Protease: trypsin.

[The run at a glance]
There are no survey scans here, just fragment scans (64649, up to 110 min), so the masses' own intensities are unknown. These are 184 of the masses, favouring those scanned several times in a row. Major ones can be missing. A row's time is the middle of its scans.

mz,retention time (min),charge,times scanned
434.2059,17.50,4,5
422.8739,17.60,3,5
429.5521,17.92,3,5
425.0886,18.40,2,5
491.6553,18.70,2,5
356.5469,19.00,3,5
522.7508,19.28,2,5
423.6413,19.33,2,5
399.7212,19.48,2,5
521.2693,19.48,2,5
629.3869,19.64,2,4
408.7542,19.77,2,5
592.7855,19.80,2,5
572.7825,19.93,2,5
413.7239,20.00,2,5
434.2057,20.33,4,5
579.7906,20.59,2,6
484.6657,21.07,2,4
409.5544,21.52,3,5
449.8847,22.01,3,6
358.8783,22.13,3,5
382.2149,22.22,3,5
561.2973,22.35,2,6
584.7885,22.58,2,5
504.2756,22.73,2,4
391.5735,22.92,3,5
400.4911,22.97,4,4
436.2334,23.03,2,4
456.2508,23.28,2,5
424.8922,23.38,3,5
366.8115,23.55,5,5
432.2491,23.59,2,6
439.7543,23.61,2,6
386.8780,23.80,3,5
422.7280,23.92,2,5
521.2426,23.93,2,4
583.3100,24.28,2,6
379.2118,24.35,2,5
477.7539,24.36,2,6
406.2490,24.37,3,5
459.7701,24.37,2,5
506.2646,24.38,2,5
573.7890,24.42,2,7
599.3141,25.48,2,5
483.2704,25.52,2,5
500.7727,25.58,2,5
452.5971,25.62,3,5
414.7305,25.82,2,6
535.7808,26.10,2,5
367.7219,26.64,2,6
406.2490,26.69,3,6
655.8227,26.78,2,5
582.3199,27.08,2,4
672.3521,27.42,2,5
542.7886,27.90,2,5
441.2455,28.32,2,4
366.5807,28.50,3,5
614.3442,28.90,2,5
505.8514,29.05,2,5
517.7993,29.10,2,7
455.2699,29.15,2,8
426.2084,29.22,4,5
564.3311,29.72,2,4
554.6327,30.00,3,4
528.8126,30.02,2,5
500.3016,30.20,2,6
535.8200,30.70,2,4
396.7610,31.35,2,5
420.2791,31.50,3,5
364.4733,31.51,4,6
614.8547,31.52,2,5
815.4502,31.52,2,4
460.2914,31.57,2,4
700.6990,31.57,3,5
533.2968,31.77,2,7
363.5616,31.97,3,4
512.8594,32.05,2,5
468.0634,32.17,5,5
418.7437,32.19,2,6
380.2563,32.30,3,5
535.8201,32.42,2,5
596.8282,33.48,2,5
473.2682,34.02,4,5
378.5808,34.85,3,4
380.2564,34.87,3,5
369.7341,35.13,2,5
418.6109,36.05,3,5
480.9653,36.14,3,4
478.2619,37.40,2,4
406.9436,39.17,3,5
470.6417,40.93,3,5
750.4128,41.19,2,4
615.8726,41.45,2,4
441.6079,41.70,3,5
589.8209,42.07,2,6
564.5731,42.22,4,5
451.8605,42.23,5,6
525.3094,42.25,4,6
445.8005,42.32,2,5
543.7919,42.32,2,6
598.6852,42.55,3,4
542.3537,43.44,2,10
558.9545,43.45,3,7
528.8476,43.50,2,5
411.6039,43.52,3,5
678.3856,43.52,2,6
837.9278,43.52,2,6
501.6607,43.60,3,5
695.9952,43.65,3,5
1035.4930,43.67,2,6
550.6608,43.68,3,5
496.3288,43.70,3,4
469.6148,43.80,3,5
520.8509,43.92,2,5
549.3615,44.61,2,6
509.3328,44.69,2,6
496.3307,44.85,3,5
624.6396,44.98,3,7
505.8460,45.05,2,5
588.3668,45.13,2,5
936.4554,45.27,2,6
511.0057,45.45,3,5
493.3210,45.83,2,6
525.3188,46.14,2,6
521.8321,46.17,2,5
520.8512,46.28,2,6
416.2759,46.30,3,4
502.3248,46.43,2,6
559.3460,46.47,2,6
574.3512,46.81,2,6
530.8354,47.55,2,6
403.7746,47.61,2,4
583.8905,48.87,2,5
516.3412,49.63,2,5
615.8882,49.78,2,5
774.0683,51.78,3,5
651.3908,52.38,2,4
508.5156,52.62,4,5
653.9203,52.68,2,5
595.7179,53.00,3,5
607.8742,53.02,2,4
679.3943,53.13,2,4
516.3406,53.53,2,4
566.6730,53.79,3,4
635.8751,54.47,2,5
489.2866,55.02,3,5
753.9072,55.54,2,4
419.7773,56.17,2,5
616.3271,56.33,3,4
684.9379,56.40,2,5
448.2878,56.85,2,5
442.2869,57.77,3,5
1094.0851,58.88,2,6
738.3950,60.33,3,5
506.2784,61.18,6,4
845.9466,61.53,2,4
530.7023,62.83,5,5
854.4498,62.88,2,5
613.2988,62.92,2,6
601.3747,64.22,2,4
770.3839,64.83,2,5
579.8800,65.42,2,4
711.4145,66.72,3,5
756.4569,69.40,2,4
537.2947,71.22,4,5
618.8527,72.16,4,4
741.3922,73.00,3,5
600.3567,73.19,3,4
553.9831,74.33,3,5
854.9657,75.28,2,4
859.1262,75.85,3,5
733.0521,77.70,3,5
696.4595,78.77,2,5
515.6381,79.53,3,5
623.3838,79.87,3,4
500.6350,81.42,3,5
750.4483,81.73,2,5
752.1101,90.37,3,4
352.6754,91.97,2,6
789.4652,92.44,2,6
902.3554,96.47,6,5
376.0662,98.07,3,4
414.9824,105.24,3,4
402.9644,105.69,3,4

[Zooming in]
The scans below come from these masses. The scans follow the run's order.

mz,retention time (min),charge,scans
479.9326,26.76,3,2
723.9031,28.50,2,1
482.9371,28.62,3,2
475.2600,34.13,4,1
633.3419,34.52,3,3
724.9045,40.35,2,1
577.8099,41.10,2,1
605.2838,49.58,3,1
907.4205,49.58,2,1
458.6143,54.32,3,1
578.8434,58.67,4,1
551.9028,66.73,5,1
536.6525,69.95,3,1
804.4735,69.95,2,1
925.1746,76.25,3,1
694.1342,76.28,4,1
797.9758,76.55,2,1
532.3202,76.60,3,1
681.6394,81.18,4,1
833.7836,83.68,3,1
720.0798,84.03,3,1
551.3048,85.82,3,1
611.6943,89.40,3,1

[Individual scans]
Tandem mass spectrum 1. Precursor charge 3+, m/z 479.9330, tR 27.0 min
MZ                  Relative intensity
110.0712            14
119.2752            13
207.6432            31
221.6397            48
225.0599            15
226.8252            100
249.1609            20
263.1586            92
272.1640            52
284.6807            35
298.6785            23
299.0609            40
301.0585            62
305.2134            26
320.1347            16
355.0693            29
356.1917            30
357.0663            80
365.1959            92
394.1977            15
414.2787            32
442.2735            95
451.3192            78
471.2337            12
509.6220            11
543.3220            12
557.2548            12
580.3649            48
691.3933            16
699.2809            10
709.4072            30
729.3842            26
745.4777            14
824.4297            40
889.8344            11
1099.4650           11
Call: none found

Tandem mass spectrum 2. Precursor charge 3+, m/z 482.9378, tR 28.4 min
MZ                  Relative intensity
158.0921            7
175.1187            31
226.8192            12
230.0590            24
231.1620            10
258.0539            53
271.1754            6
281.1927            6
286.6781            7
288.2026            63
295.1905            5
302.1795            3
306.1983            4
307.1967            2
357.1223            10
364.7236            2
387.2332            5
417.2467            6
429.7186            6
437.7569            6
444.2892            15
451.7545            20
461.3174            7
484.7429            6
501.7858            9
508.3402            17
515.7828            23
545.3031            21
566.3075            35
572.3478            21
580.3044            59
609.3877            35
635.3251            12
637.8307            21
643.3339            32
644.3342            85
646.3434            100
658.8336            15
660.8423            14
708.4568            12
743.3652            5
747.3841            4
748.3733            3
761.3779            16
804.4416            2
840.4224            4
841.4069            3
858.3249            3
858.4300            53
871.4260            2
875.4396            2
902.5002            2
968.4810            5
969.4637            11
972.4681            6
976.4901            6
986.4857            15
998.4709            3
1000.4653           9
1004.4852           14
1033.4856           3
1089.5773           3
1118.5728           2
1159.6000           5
Call: [+304.2071]-RQPSEQELR
Confidence: very strong, 99%
Marked peaks: 175.1187 = y_1 | 288.2026 = y_2 | 417.2467 = y_3 | 545.3031 = y_4 | 761.3779 = y_6 | 858.4300 = y_7 | 429.7186 = y_7++ | 986.4857 = y_8 | 461.3174 = b_1 | 231.1620 = b_1++ | 295.1905 = b_2++ | 387.2332 = b_4++ | 902.5002 = b_5 | 451.7545 = b_5++ | 515.7828 = b_6++ | 1159.6000 = b_7 | 580.3044 = b_7++ | 158.0921 = y_1-NH3 | 271.1754 = y_2-NH3 | 743.3652 = y_6-H2O | 840.4224 = y_7-H2O | 841.4069 = y_7-NH3 | 968.4810 = y_8-H2O | 969.4637 = y_8-NH3 | 484.7429 = y_8-H2O++ | 572.3478 = b_2-NH3 | 286.6781 = b_2-NH3++

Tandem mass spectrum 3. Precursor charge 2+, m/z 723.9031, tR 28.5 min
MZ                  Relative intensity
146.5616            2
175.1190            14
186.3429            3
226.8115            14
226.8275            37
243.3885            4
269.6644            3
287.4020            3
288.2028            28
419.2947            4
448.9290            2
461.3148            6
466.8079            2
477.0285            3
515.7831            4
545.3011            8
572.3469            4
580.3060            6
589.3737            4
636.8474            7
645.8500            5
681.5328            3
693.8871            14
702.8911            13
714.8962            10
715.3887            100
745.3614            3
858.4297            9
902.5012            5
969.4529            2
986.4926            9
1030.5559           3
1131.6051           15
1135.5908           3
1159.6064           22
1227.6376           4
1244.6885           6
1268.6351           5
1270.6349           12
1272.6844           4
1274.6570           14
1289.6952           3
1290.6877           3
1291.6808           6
Same neutral mass as scan 2, at another charge and at about the same time. The peaks in common include that scan's b_6++, b_7, b_7++, y_1, y_2, y_4, y_7 and y_8.
Call: [+304.2071]-RQPSEQELR
Confidence: very strong, 99%
Marked peaks: 175.1190 = y_1 | 288.2028 = y_2 | 545.3011 = y_4 | 858.4297 = y_7 | 986.4926 = y_8 | 461.3148 = b_1 | 589.3737 = b_2 | 902.5012 = b_5 | 1030.5559 = b_6 | 515.7831 = b_6++ | 1159.6064 = b_7 | 580.3060 = b_7++ | 1272.6844 = b_8 | 636.8474 = b_8++ | 572.3469 = b_2-NH3 | 1131.6051 = a_7 | 1244.6885 = a_8 | 714.8962 = p-H2O++ | 715.3887 = p-NH3++

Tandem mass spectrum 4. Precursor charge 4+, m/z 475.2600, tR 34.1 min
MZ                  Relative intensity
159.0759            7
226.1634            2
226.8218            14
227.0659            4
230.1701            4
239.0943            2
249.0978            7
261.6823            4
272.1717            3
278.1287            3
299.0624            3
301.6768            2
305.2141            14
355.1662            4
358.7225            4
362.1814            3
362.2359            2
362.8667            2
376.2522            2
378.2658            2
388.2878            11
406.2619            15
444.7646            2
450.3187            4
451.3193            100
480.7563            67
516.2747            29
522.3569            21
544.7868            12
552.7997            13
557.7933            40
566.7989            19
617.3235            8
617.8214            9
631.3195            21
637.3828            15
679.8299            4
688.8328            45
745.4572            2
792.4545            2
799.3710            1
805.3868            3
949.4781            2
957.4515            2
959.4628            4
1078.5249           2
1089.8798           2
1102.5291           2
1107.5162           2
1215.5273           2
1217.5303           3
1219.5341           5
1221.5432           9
Call: [+304.2071]-TPGREDATEDAK[+304.2071]
Confidence: very strong, 98%
Marked peaks: 451.3193 = y_1 | 226.1634 = y_1++ | 522.3569 = y_2 | 261.6823 = y_2++ | 637.3828 = y_3 | 406.2619 = b_1 | 358.7225 = b_4++ | 480.7563 = b_6++ | 516.2747 = b_7++ | 566.7989 = b_8++ | 631.3195 = b_9++ | 688.8328 = b_10++ | 557.7933 = b_8-H2O++ | 679.8299 = b_10-H2O++ | 378.2658 = a_1 | 305.2141 = cleaved tag

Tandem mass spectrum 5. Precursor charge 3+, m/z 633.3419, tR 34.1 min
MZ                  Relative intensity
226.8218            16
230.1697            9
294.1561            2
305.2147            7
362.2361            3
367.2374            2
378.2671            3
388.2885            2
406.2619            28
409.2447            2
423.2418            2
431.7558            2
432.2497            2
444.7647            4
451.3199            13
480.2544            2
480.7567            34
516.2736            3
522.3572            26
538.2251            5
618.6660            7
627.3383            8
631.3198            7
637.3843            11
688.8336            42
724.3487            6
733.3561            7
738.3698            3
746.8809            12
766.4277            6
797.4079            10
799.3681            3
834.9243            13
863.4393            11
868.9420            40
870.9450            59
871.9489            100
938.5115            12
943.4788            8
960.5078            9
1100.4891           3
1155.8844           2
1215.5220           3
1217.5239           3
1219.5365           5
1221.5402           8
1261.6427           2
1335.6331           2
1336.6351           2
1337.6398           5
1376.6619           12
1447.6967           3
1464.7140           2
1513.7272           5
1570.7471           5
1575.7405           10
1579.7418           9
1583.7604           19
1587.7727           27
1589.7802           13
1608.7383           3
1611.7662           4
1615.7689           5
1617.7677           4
Same neutral mass as scan 4, at another charge and at about the same time. The peaks in common include that scan's b_1, b_6++, b_7++, b_9++, b_10++, y_1, y_2 and y_3.
Call: [+304.2071]-TPGREDATEDAK[+304.2071]
Confidence: very strong, 99%
Marked peaks: 451.3199 = y_1 | 522.3572 = y_2 | 637.3843 = y_3 | 766.4277 = y_4 | 938.5115 = y_6 | 746.8809 = y_11++ | 406.2619 = b_1 | 423.2418 = b_5++ | 960.5078 = b_6 | 480.7567 = b_6++ | 516.2736 = b_7++ | 1261.6427 = b_9 | 631.3198 = b_9++ | 1376.6619 = b_10 | 688.8336 = b_10++ | 1447.6967 = b_11 | 724.3487 = b_11++ | 738.3698 = y_11-NH3++ | 943.4788 = b_6-NH3 | 378.2671 = a_1 | 627.3383 = p-H2O+++ | 305.2147 = cleaved tag

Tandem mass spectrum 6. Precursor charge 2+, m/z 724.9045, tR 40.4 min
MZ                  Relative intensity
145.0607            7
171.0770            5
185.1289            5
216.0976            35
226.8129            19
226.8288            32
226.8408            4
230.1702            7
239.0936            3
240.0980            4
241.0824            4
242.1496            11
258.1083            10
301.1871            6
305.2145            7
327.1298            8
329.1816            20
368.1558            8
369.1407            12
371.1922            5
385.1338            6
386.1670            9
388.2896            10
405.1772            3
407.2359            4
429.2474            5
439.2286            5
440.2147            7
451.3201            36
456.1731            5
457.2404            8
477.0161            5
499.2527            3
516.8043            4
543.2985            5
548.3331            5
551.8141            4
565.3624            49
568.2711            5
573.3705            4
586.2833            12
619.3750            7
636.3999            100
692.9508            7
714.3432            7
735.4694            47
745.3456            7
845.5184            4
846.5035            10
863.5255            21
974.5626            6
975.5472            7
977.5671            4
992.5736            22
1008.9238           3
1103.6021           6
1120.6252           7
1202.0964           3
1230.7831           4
Call: SGALQEQVANK[+304.2071]
Confidence: very strong, 99%
Marked peaks: 451.3201 = y_1 | 565.3624 = y_2 | 636.3999 = y_3 | 735.4694 = y_4 | 863.5255 = y_5 | 992.5736 = y_6 | 1120.6252 = y_7 | 145.0607 = b_2 | 216.0976 = b_3 | 329.1816 = b_4 | 457.2404 = b_5 | 586.2833 = b_6 | 714.3432 = b_7 | 548.3331 = y_2-NH3 | 619.3750 = y_3-NH3 | 846.5035 = y_5-NH3 | 974.5626 = y_6-H2O | 975.5472 = y_6-NH3 | 1103.6021 = y_7-NH3 | 551.8141 = y_7-H2O++ | 439.2286 = b_5-H2O | 440.2147 = b_5-NH3 | 568.2711 = b_6-H2O | 301.1871 = a_4 | 429.2474 = a_5 | 185.1289 = int(AL) | 240.0980 = int(QE-H2O) | 242.1496 = int(LQ) | 258.1083 = int(QE) | 368.1558 = int(QEQ-H2O) | 371.1922 = int(LQE) | 386.1670 = int(QEQ) | 499.2527 = int(LQEQ) | 305.2145 = cleaved tag

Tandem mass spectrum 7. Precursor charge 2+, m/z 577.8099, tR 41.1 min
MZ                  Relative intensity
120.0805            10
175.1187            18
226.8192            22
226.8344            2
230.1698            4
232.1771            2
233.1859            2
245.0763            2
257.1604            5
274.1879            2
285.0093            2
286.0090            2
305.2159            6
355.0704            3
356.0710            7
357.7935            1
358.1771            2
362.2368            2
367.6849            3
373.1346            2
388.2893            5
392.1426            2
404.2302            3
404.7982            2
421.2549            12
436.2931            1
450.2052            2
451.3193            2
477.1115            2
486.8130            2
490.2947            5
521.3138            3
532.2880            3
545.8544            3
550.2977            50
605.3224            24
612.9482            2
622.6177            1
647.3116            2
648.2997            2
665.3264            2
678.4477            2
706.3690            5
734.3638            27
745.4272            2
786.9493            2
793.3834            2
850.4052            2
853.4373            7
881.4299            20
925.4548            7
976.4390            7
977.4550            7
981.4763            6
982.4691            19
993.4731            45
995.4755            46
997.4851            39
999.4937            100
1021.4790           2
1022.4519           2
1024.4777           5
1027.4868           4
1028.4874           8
Call: [+304.2071]-GQDEFVR
Confidence: very strong, 99%
Marked peaks: 175.1187 = y_1 | 274.1879 = y_2 | 421.2549 = y_3 | 550.2977 = y_4 | 665.3264 = y_5 | 793.3834 = y_6 | 362.2368 = b_1 | 490.2947 = b_2 | 605.3224 = b_3 | 734.3638 = b_4 | 881.4299 = b_5 | 257.1604 = y_2-NH3 | 404.2302 = y_3-NH3 | 532.2880 = y_4-H2O | 647.3116 = y_5-H2O | 648.2997 = y_5-NH3 | 706.3690 = a_4 | 853.4373 = a_5 | 373.1346 = int(QDE) | 392.1426 = int(DEF) | 120.0805 = imm(F) | 305.2159 = cleaved tag

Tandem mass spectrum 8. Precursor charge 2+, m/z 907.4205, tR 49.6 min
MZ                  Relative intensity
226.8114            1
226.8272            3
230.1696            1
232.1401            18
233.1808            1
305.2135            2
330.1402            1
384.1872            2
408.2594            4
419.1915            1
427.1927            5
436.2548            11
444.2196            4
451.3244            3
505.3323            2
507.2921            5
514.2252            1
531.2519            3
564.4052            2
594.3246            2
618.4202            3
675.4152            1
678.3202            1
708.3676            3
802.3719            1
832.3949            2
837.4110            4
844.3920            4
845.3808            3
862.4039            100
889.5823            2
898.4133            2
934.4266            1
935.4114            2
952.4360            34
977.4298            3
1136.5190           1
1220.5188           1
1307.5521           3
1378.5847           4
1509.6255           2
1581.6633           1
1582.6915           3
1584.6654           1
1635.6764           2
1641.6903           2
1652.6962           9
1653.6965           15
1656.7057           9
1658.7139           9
Call: [+304.2071]-MASNEDPSFSPDGR
Confidence: very strong, 99%
Marked peaks: 232.1401 = y_2 | 444.2196 = y_4 | 531.2519 = y_5 | 678.3202 = y_6 | 862.4039 = y_8 | 977.4298 = y_9 | 1220.5188 = y_11 | 1307.5521 = y_12 | 1378.5847 = y_13 | 436.2548 = b_1 | 507.2921 = b_2 | 594.3246 = b_3 | 708.3676 = b_4 | 837.4110 = b_5 | 952.4360 = b_6 | 1136.5190 = b_8 | 1582.6915 = b_12 | 330.1402 = y_3-NH3 | 427.1927 = y_4-NH3 | 514.2252 = y_5-NH3 | 844.3920 = y_8-H2O | 845.3808 = y_8-NH3 | 934.4266 = b_6-H2O | 935.4114 = b_6-NH3 | 408.2594 = a_1 | 898.4133 = p-H2O++ | 419.1915 = int(PSFS) | 305.2135 = cleaved tag

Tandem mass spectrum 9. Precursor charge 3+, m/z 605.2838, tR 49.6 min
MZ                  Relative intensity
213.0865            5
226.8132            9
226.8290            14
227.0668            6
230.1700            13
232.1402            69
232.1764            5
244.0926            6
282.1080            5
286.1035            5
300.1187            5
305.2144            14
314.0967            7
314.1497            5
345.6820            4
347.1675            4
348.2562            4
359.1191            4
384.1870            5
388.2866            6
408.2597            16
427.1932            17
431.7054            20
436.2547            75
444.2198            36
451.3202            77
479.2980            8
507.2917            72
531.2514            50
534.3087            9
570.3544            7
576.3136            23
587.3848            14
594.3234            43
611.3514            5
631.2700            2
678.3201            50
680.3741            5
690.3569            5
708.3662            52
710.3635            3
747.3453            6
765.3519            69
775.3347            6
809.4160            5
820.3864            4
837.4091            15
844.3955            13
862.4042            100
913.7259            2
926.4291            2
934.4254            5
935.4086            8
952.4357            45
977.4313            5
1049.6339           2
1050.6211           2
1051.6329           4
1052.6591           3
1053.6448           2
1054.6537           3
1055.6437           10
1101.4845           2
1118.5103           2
Same neutral mass as scan 8, at another charge and at about the same time. The peaks in common include that scan's b_5, b_6, y_2, y_4, y_5, y_6, y_8 and y_9.
Call: [+304.2071]-MASNEDPSFSPDGR
Confidence: very strong, 99%
Marked peaks: 232.1402 = y_2 | 347.1675 = y_3 | 444.2198 = y_4 | 531.2514 = y_5 | 678.3201 = y_6 | 765.3519 = y_7 | 862.4042 = y_8 | 431.7054 = y_8++ | 977.4313 = y_9 | 436.2547 = b_1 | 507.2917 = b_2 | 594.3234 = b_3 | 708.3662 = b_4 | 837.4091 = b_5 | 952.4357 = b_6 | 427.1932 = y_4-NH3 | 747.3453 = y_7-H2O | 844.3955 = y_8-H2O | 576.3136 = b_3-H2O | 690.3569 = b_4-H2O | 820.3864 = b_5-NH3 | 934.4254 = b_6-H2O | 935.4086 = b_6-NH3 | 1118.5103 = b_8-H2O | 408.2597 = a_1 | 479.2980 = a_2 | 680.3741 = a_4 | 809.4160 = a_5 | 213.0865 = int(DP) | 244.0926 = int(NE) | 282.1080 = int(DPS-H2O) | 300.1187 = int(DPS) | 359.1191 = int(NED) | 631.2700 = int(PSFSPD) | 305.2144 = cleaved tag

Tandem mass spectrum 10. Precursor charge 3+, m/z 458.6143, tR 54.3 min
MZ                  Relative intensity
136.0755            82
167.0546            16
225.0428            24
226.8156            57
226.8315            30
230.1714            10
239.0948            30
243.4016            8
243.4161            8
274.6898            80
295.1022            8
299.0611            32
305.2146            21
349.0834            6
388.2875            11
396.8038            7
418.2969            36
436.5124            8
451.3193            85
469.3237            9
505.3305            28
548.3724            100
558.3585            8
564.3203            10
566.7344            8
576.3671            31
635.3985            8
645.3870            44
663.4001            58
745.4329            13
Call: [+304.2071]-LSASYPK[+304.2071]
Confidence: strong, 90%
Marked peaks: 451.3193 = y_1 | 548.3724 = y_2 | 274.6898 = y_2++ | 418.2969 = b_1 | 505.3305 = b_2 | 576.3671 = b_3 | 663.4001 = b_4 | 558.3585 = b_3-H2O | 645.3870 = b_4-H2O | 136.0755 = imm(Y) | 305.2146 = cleaved tag

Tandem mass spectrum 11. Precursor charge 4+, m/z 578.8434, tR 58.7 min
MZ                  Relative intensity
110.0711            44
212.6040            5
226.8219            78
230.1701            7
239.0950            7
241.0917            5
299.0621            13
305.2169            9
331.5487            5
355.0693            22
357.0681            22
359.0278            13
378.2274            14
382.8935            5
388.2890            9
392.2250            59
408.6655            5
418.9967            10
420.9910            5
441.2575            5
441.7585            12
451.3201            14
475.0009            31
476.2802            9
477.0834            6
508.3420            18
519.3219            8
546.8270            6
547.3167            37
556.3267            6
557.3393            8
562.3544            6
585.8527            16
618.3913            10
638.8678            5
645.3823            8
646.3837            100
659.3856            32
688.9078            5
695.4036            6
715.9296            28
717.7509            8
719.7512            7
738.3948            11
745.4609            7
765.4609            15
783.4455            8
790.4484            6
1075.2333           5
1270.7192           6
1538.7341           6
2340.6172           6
Call: [+304.2071]-NGAVHVIFK[+304.2071]DDGK[+304.2071]
Confidence: very strong, 99%
Marked peaks: 451.3201 = y_1 | 508.3420 = y_2 | 738.3948 = y_4 | 585.8527 = y_5++ | 659.3856 = y_6++ | 715.9296 = y_7++ | 765.4609 = y_8++ | 556.3267 = y_9+++ | 476.2802 = b_2 | 547.3167 = b_3 | 646.3837 = b_4 | 783.4455 = b_5 | 392.2250 = b_5++ | 441.7585 = b_6++ | 519.3219 = a_3 | 618.3913 = a_4 | 695.4036 = int(FK[+304.2071]D) | 110.0711 = imm(H) | 305.2169 = cleaved tag

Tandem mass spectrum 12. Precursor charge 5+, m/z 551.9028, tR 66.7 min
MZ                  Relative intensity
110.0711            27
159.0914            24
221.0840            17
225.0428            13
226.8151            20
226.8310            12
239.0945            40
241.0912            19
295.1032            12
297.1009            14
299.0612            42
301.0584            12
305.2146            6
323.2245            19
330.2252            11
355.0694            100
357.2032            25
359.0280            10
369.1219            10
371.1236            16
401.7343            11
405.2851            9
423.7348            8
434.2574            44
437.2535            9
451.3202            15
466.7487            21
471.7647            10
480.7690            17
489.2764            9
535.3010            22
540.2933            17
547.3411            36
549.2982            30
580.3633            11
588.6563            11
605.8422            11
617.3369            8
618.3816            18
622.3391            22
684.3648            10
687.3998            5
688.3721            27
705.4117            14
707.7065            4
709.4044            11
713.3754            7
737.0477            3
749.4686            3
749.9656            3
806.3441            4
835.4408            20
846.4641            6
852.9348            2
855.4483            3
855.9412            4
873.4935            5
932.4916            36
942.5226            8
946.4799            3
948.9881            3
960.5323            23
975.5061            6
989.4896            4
Call: unidentified

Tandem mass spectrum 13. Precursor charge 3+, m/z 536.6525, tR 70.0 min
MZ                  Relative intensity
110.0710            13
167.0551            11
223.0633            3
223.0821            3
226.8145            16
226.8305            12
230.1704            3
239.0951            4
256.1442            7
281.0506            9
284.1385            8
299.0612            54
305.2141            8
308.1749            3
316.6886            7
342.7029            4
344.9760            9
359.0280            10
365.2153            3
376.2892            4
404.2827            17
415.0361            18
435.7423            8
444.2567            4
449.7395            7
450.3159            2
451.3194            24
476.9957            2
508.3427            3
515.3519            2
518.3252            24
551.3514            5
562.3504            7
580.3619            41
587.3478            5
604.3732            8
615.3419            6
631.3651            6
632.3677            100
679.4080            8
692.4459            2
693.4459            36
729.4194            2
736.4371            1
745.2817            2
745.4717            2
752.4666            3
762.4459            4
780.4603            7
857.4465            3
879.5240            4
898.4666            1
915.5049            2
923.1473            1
Call: [+304.2071]-VNNPWLEK[+304.2071]
Confidence: very strong, 99%
Marked peaks: 451.3194 = y_1 | 580.3619 = y_2 | 693.4459 = y_3 | 879.5240 = y_4 | 404.2827 = b_1 | 518.3252 = b_2 | 632.3677 = b_3 | 729.4194 = b_4 | 915.5049 = b_5 | 562.3504 = y_2-H2O | 615.3419 = b_3-NH3 | 898.4666 = b_5-NH3 | 376.2892 = a_1 | 604.3732 = a_3 | 256.1442 = int(PW-CO) | 284.1385 = int(PW) | 305.2141 = cleaved tag

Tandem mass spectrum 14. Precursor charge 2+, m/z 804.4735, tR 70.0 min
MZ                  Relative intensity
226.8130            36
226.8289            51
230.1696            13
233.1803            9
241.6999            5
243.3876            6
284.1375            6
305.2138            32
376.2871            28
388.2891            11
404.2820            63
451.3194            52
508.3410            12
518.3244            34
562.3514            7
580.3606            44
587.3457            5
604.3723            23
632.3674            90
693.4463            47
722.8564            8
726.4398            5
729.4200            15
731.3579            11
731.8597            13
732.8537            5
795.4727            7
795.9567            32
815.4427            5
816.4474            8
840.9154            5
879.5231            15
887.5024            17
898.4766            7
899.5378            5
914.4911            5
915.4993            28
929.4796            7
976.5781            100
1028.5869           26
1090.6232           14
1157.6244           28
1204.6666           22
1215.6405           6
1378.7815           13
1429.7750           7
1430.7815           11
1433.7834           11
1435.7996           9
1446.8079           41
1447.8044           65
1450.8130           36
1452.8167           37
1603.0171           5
The same neutral mass as scan 13, in a different charge state and at about the same time. Recurring here: that scan's b_2, b_3, b_4, b_5, y_1, y_2, y_3 and y_4.
Call: [+304.2071]-VNNPWLEK[+304.2071]
Confidence: very strong, 99%
Marked peaks: 451.3194 = y_1 | 580.3606 = y_2 | 693.4463 = y_3 | 879.5231 = y_4 | 976.5781 = y_5 | 1090.6232 = y_6 | 1204.6666 = y_7 | 404.2820 = b_1 | 518.3244 = b_2 | 632.3674 = b_3 | 729.4200 = b_4 | 915.4993 = b_5 | 1028.5869 = b_6 | 1157.6244 = b_7 | 562.3514 = y_2-H2O | 898.4766 = b_5-NH3 | 376.2871 = a_1 | 604.3723 = a_3 | 887.5024 = a_5 | 795.4727 = p-H2O++ | 795.9567 = p-NH3++ | 284.1375 = int(PW) | 305.2138 = cleaved tag

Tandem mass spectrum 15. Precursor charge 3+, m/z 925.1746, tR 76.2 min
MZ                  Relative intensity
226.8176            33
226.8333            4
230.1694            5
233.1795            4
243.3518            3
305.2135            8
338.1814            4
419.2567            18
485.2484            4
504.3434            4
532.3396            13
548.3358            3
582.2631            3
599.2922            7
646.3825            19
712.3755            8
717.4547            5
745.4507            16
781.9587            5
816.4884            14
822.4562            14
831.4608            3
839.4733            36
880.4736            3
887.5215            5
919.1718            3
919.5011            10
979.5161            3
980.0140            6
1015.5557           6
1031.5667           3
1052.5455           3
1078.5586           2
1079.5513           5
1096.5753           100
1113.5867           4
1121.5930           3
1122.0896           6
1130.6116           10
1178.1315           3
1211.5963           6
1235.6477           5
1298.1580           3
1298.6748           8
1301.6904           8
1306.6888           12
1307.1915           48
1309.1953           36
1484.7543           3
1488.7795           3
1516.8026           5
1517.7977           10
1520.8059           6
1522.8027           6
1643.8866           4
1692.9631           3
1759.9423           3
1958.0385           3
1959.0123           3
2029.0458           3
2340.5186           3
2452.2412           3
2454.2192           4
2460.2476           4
Call: [+304.2071]-NINVAAQDK[+304.2071]DPTSVLNFYR
Confidence: very strong, 99%
Marked peaks: 338.1814 = y_2 | 485.2484 = y_3 | 599.2922 = y_4 | 712.3755 = y_5 | 1096.5753 = y_9 | 1211.5963 = y_10 | 822.4562 = y_11++ | 1958.0385 = y_14 | 979.5161 = y_14++ | 2029.0458 = y_15 | 1121.5930 = y_17++ | 1178.1315 = y_18++ | 419.2567 = b_1 | 532.3396 = b_2 | 646.3825 = b_3 | 745.4507 = b_4 | 816.4884 = b_5 | 887.5215 = b_6 | 1130.6116 = b_8 | 781.9587 = b_9++ | 839.4733 = b_10++ | 1031.5667 = b_14++ | 582.2631 = y_4-NH3 | 1078.5586 = y_9-H2O | 1079.5513 = y_9-NH3 | 1113.5867 = b_8-NH3 | 504.3434 = a_2 | 717.4547 = a_4 | 919.1718 = p-H2O+++ | 919.5011 = p-NH3+++ | 548.3358 = int(DK[+304.2071]) | 305.2135 = cleaved tag | 980.0140 = y_14++ 13C | 1122.0896 = y_17++ 13C

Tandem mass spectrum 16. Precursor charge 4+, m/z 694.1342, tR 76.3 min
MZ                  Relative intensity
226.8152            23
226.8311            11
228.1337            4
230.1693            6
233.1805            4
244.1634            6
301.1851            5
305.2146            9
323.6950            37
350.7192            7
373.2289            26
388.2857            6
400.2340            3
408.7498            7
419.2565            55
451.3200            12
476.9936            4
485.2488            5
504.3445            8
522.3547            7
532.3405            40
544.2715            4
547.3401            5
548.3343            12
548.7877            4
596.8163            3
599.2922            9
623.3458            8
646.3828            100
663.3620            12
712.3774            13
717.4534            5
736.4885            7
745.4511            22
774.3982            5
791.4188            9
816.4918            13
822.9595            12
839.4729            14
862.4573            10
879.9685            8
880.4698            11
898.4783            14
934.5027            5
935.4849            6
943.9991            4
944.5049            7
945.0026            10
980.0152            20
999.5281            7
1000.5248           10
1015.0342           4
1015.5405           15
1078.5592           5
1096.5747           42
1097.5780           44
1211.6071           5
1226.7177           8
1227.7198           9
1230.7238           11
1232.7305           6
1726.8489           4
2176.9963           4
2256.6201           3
Same neutral mass as scan 15, at another charge and at about the same time. Shared peaks include that scan's b_4, b_5, b_10++, y_3, y_4, y_5, y_9 and y_10.
Call: [+304.2071]-NINVAAQDK[+304.2071]DPTSVLNFYR
Confidence: very strong, 99%
Marked peaks: 485.2488 = y_3 | 599.2922 = y_4 | 712.3774 = y_5 | 898.4783 = y_7 | 999.5281 = y_8 | 1096.5747 = y_9 | 548.7877 = y_9++ | 1211.6071 = y_10 | 879.9685 = y_12++ | 943.9991 = y_13++ | 1015.0342 = y_15++ | 419.2565 = b_1 | 532.3405 = b_2 | 646.3828 = b_3 | 745.4511 = b_4 | 816.4918 = b_5 | 839.4729 = b_10++ | 880.4698 = y_7-H2O | 1078.5592 = y_9-H2O | 935.4849 = y_13-NH3++ | 504.3445 = a_2 | 717.4534 = a_4 | 228.1337 = int(IN) | 548.3343 = int(DK[+304.2071]) | 663.3620 = int(DK[+304.2071]D) | 791.4188 = int(QDK[+304.2071]D) | 305.2146 = cleaved tag | 944.5049 = y_13++ 13C | 945.0026 = y_13++ 13C2 | 1097.5780 = y_9 13C

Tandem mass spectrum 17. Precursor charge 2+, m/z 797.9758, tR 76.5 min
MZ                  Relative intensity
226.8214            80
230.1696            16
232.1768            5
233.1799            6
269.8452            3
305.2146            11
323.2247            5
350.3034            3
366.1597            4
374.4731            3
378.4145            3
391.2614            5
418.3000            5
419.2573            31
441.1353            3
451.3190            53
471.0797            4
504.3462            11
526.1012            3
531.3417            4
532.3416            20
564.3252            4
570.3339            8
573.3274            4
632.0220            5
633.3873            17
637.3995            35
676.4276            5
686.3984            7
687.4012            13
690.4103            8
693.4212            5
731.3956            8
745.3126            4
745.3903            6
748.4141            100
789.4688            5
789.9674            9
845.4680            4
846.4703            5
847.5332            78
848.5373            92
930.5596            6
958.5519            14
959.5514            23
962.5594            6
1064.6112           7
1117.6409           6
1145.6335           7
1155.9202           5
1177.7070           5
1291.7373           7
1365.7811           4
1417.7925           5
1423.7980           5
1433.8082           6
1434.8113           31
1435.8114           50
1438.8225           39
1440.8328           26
Call: [+304.2071]-NLTDPLWK[+304.2071]
Confidence: very strong, 99%
Marked peaks: 451.3190 = y_1 | 637.3995 = y_2 | 847.5332 = y_4 | 962.5594 = y_5 | 419.2573 = b_1 | 532.3416 = b_2 | 633.3873 = b_3 | 748.4141 = b_4 | 845.4680 = b_5 | 958.5519 = b_6 | 731.3956 = b_4-NH3 | 391.2614 = a_1 | 504.3462 = a_2 | 930.5596 = a_6 | 789.4688 = p-NH3++ | 305.2146 = cleaved tag

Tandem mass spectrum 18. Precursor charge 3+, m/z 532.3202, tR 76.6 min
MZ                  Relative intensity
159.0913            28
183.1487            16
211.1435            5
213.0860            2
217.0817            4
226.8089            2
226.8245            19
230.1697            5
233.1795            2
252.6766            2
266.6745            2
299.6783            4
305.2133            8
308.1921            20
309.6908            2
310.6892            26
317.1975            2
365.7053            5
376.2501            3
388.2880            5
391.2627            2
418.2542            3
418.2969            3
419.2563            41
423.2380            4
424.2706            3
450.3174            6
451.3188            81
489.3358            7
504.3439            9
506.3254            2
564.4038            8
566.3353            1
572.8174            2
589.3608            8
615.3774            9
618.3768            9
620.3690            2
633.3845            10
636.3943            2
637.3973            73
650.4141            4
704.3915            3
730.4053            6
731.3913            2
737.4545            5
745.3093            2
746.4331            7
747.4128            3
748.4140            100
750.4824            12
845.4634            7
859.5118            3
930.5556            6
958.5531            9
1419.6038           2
Same neutral mass as scan 17, in a different charge state and at about the same time. Recurring here: that scan's b_1, b_3, b_4, b_5, b_6, y_1 and y_2.
Call: [+304.2071]-NLTDPLWK[+304.2071]
Confidence: very strong, 99%
Marked peaks: 451.3188 = y_1 | 637.3973 = y_2 | 750.4824 = y_3 | 424.2706 = y_4++ | 419.2563 = b_1 | 633.3845 = b_3 | 748.4140 = b_4 | 845.4634 = b_5 | 958.5531 = b_6 | 620.3690 = y_2-NH3 | 310.6892 = y_2-NH3++ | 615.3774 = b_3-H2O | 730.4053 = b_4-H2O | 731.3913 = b_4-NH3 | 391.2627 = a_1 | 504.3439 = a_2 | 930.5556 = a_6 | 183.1487 = int(PL-CO) | 211.1435 = int(PL) | 213.0860 = int(DP) | 217.0817 = int(TD) | 159.0913 = imm(W) | 305.2133 = cleaved tag

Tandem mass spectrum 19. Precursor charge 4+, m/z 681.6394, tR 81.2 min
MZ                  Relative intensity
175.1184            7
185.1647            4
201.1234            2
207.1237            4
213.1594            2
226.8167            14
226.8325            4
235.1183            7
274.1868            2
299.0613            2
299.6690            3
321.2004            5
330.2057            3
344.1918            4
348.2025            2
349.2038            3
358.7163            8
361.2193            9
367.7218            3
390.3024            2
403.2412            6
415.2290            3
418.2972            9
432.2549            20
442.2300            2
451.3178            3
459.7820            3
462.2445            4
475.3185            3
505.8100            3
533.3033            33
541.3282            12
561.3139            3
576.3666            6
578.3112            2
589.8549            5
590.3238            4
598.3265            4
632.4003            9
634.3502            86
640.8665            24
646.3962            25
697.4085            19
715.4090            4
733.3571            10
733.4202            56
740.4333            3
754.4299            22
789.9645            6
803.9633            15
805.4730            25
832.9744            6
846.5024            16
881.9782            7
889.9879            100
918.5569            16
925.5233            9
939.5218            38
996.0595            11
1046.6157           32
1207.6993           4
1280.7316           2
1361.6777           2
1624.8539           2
Call: [+304.2071]-IGTTGAIQPHINVGDVLVTTASVR
Confidence: very strong, 99%
Marked peaks: 175.1184 = y_1 | 274.1868 = y_2 | 361.2193 = y_3 | 432.2549 = y_4 | 533.3033 = y_5 | 634.3502 = y_6 | 733.4202 = y_7 | 846.5024 = y_8 | 418.2972 = b_1 | 475.3185 = b_2 | 576.3666 = b_3 | 805.4730 = b_6 | 918.5569 = b_7 | 1046.6157 = b_8 | 1280.7316 = b_10 | 640.8665 = b_10++ | 697.4085 = b_11++ | 754.4299 = b_12++ | 803.9633 = b_13++ | 889.9879 = b_15++ | 939.5218 = b_16++ | 996.0595 = b_17++ | 344.1918 = y_3-NH3 | 415.2290 = y_4-NH3 | 715.4090 = y_7-H2O | 390.3024 = a_1 | 185.1647 = int(VL-CO) | 201.1234 = int(VT) | 207.1237 = int(PH-CO) | 213.1594 = int(VL) | 235.1183 = int(PH) | 348.2025 = int(PHI) | 462.2445 = int(PHIN) | 561.3139 = int(PHINV)

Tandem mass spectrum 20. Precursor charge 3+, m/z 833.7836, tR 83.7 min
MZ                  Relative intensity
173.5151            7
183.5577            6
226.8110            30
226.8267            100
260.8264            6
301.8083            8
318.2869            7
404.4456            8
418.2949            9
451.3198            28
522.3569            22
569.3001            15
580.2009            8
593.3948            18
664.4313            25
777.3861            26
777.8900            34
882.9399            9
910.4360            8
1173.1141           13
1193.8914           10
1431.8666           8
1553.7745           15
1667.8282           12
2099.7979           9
Call: [+304.2071]-LFRDWDAMVDNPAAAAK[+304.2071]
Confidence: very strong, 99%
Marked peaks: 451.3198 = y_1 | 522.3569 = y_2 | 593.3948 = y_3 | 664.4313 = y_4 | 418.2949 = b_1 | 569.3001 = b_6++ | 1553.7745 = b_10 | 777.3861 = b_10++ | 1667.8282 = b_11 | 882.9399 = b_12++ | 777.8900 = b_10++ 13C

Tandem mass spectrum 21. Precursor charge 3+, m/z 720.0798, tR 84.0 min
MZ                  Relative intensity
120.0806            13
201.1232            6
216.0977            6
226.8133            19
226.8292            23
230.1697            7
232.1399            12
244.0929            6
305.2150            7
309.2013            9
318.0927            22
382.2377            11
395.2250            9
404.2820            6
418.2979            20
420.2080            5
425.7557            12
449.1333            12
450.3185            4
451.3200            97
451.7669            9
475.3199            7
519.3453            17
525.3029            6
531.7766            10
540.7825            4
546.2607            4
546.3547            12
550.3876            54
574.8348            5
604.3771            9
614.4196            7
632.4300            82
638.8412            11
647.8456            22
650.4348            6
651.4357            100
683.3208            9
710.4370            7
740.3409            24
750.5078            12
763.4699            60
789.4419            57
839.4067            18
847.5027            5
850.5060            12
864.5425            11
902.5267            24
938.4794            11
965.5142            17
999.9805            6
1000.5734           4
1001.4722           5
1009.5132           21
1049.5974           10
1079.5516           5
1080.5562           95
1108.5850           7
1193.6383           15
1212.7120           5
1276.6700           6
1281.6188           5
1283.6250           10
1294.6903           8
Call: [+304.2071]-LTLMSDDLTNVTVK[+304.2071]
Confidence: very strong, 99%
Marked peaks: 451.3200 = y_1 | 550.3876 = y_2 | 651.4357 = y_3 | 750.5078 = y_4 | 864.5425 = y_5 | 418.2979 = b_1 | 519.3453 = b_2 | 632.4300 = b_3 | 763.4699 = b_4 | 850.5060 = b_5 | 1080.5562 = b_7 | 1193.6383 = b_8 | 1294.6903 = b_9 | 614.4196 = b_3-H2O | 1276.6700 = b_9-H2O | 201.1232 = int(VT) | 216.0977 = int(TN) | 318.0927 = int(SDD) | 449.1333 = int(MSDD) | 305.2150 = cleaved tag

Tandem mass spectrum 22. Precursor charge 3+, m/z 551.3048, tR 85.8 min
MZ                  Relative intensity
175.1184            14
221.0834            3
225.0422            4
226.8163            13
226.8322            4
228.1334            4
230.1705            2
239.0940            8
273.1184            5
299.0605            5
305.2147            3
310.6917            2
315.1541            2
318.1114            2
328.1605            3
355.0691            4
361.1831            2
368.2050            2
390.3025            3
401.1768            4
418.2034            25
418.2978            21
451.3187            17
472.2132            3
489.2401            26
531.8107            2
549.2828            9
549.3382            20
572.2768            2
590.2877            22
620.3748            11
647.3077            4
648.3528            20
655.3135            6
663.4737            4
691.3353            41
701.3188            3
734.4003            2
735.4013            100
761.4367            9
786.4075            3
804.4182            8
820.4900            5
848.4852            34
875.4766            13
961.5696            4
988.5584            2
Call: [+304.2071]-LMADLLTTAGADR
Confidence: weak, 50%
Lower-ranked matches: [+304.2071]-LMADLITTAGADR - weak, 50%
I/L variants: identical fragment masses.
Marked peaks under the best match: 175.1184 = y_1 | 361.1831 = y_3 | 418.2034 = y_4 | 489.2401 = y_5 | 590.2877 = y_6 | 691.3353 = y_7 | 804.4182 = y_8 | 418.2978 = b_1 | 549.3382 = b_2 | 620.3748 = b_3 | 735.4013 = b_4 | 848.4852 = b_5 | 961.5696 = b_6 | 273.1184 = y_2-NH3 | 401.1768 = y_4-NH3 | 472.2132 = y_5-NH3 | 572.2768 = y_6-H2O | 786.4075 = y_8-H2O | 390.3025 = a_1 | 820.4900 = a_5 | 318.1114 = int(MAD) | 305.2147 = cleaved tag

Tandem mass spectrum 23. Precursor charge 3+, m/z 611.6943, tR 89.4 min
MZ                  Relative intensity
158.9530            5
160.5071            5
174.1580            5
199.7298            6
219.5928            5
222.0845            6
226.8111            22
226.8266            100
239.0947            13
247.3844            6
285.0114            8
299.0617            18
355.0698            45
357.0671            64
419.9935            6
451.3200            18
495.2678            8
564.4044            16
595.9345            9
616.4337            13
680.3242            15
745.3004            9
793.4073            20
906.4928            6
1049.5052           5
Call: [+304.2071]-DMEIITYVLK[+304.2071]
Confidence: strong, 95%
Marked peaks: 451.3200 = y_1 | 564.4044 = y_2 | 680.3242 = b_3 | 793.4073 = b_4 | 906.4928 = b_5

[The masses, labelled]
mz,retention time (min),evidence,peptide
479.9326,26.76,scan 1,no label
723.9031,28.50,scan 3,[+304.2071]-RQPSEQELR
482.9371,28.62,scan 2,[+304.2071]-RQPSEQELR
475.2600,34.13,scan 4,[+304.2071]-TPGREDATEDAK[+304.2071]
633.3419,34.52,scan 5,[+304.2071]-TPGREDATEDAK[+304.2071]
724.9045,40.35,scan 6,SGALQEQVANK[+304.2071]
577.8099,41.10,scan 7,[+304.2071]-GQDEFVR
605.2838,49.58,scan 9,[+304.2071]-MASNEDPSFSPDGR
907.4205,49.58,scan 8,[+304.2071]-MASNEDPSFSPDGR
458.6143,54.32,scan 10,[+304.2071]-LSASYPK[+304.2071]
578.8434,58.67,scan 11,[+304.2071]-NGAVHVIFK[+304.2071]DDGK[+304.2071]
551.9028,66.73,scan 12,no label
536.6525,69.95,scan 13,[+304.2071]-VNNPWLEK[+304.2071]
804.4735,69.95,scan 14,[+304.2071]-VNNPWLEK[+304.2071]
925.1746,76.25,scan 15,[+304.2071]-NINVAAQDK[+304.2071]DPTSVLNFYR
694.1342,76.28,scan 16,[+304.2071]-NINVAAQDK[+304.2071]DPTSVLNFYR
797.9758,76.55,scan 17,[+304.2071]-NLTDPLWK[+304.2071]
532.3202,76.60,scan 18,[+304.2071]-NLTDPLWK[+304.2071]
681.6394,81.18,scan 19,[+304.2071]-IGTTGAIQPHINVGDVLVTTASVR
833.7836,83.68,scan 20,[+304.2071]-LFRDWDAMVDNPAAAAK[+304.2071]
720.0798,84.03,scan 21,[+304.2071]-LTLMSDDLTNVTVK[+304.2071]
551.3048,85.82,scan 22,[+304.2071]-LMADLLTTAGADR (I or L uncertain)
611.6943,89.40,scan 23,[+304.2071]-DMEIITYVLK[+304.2071]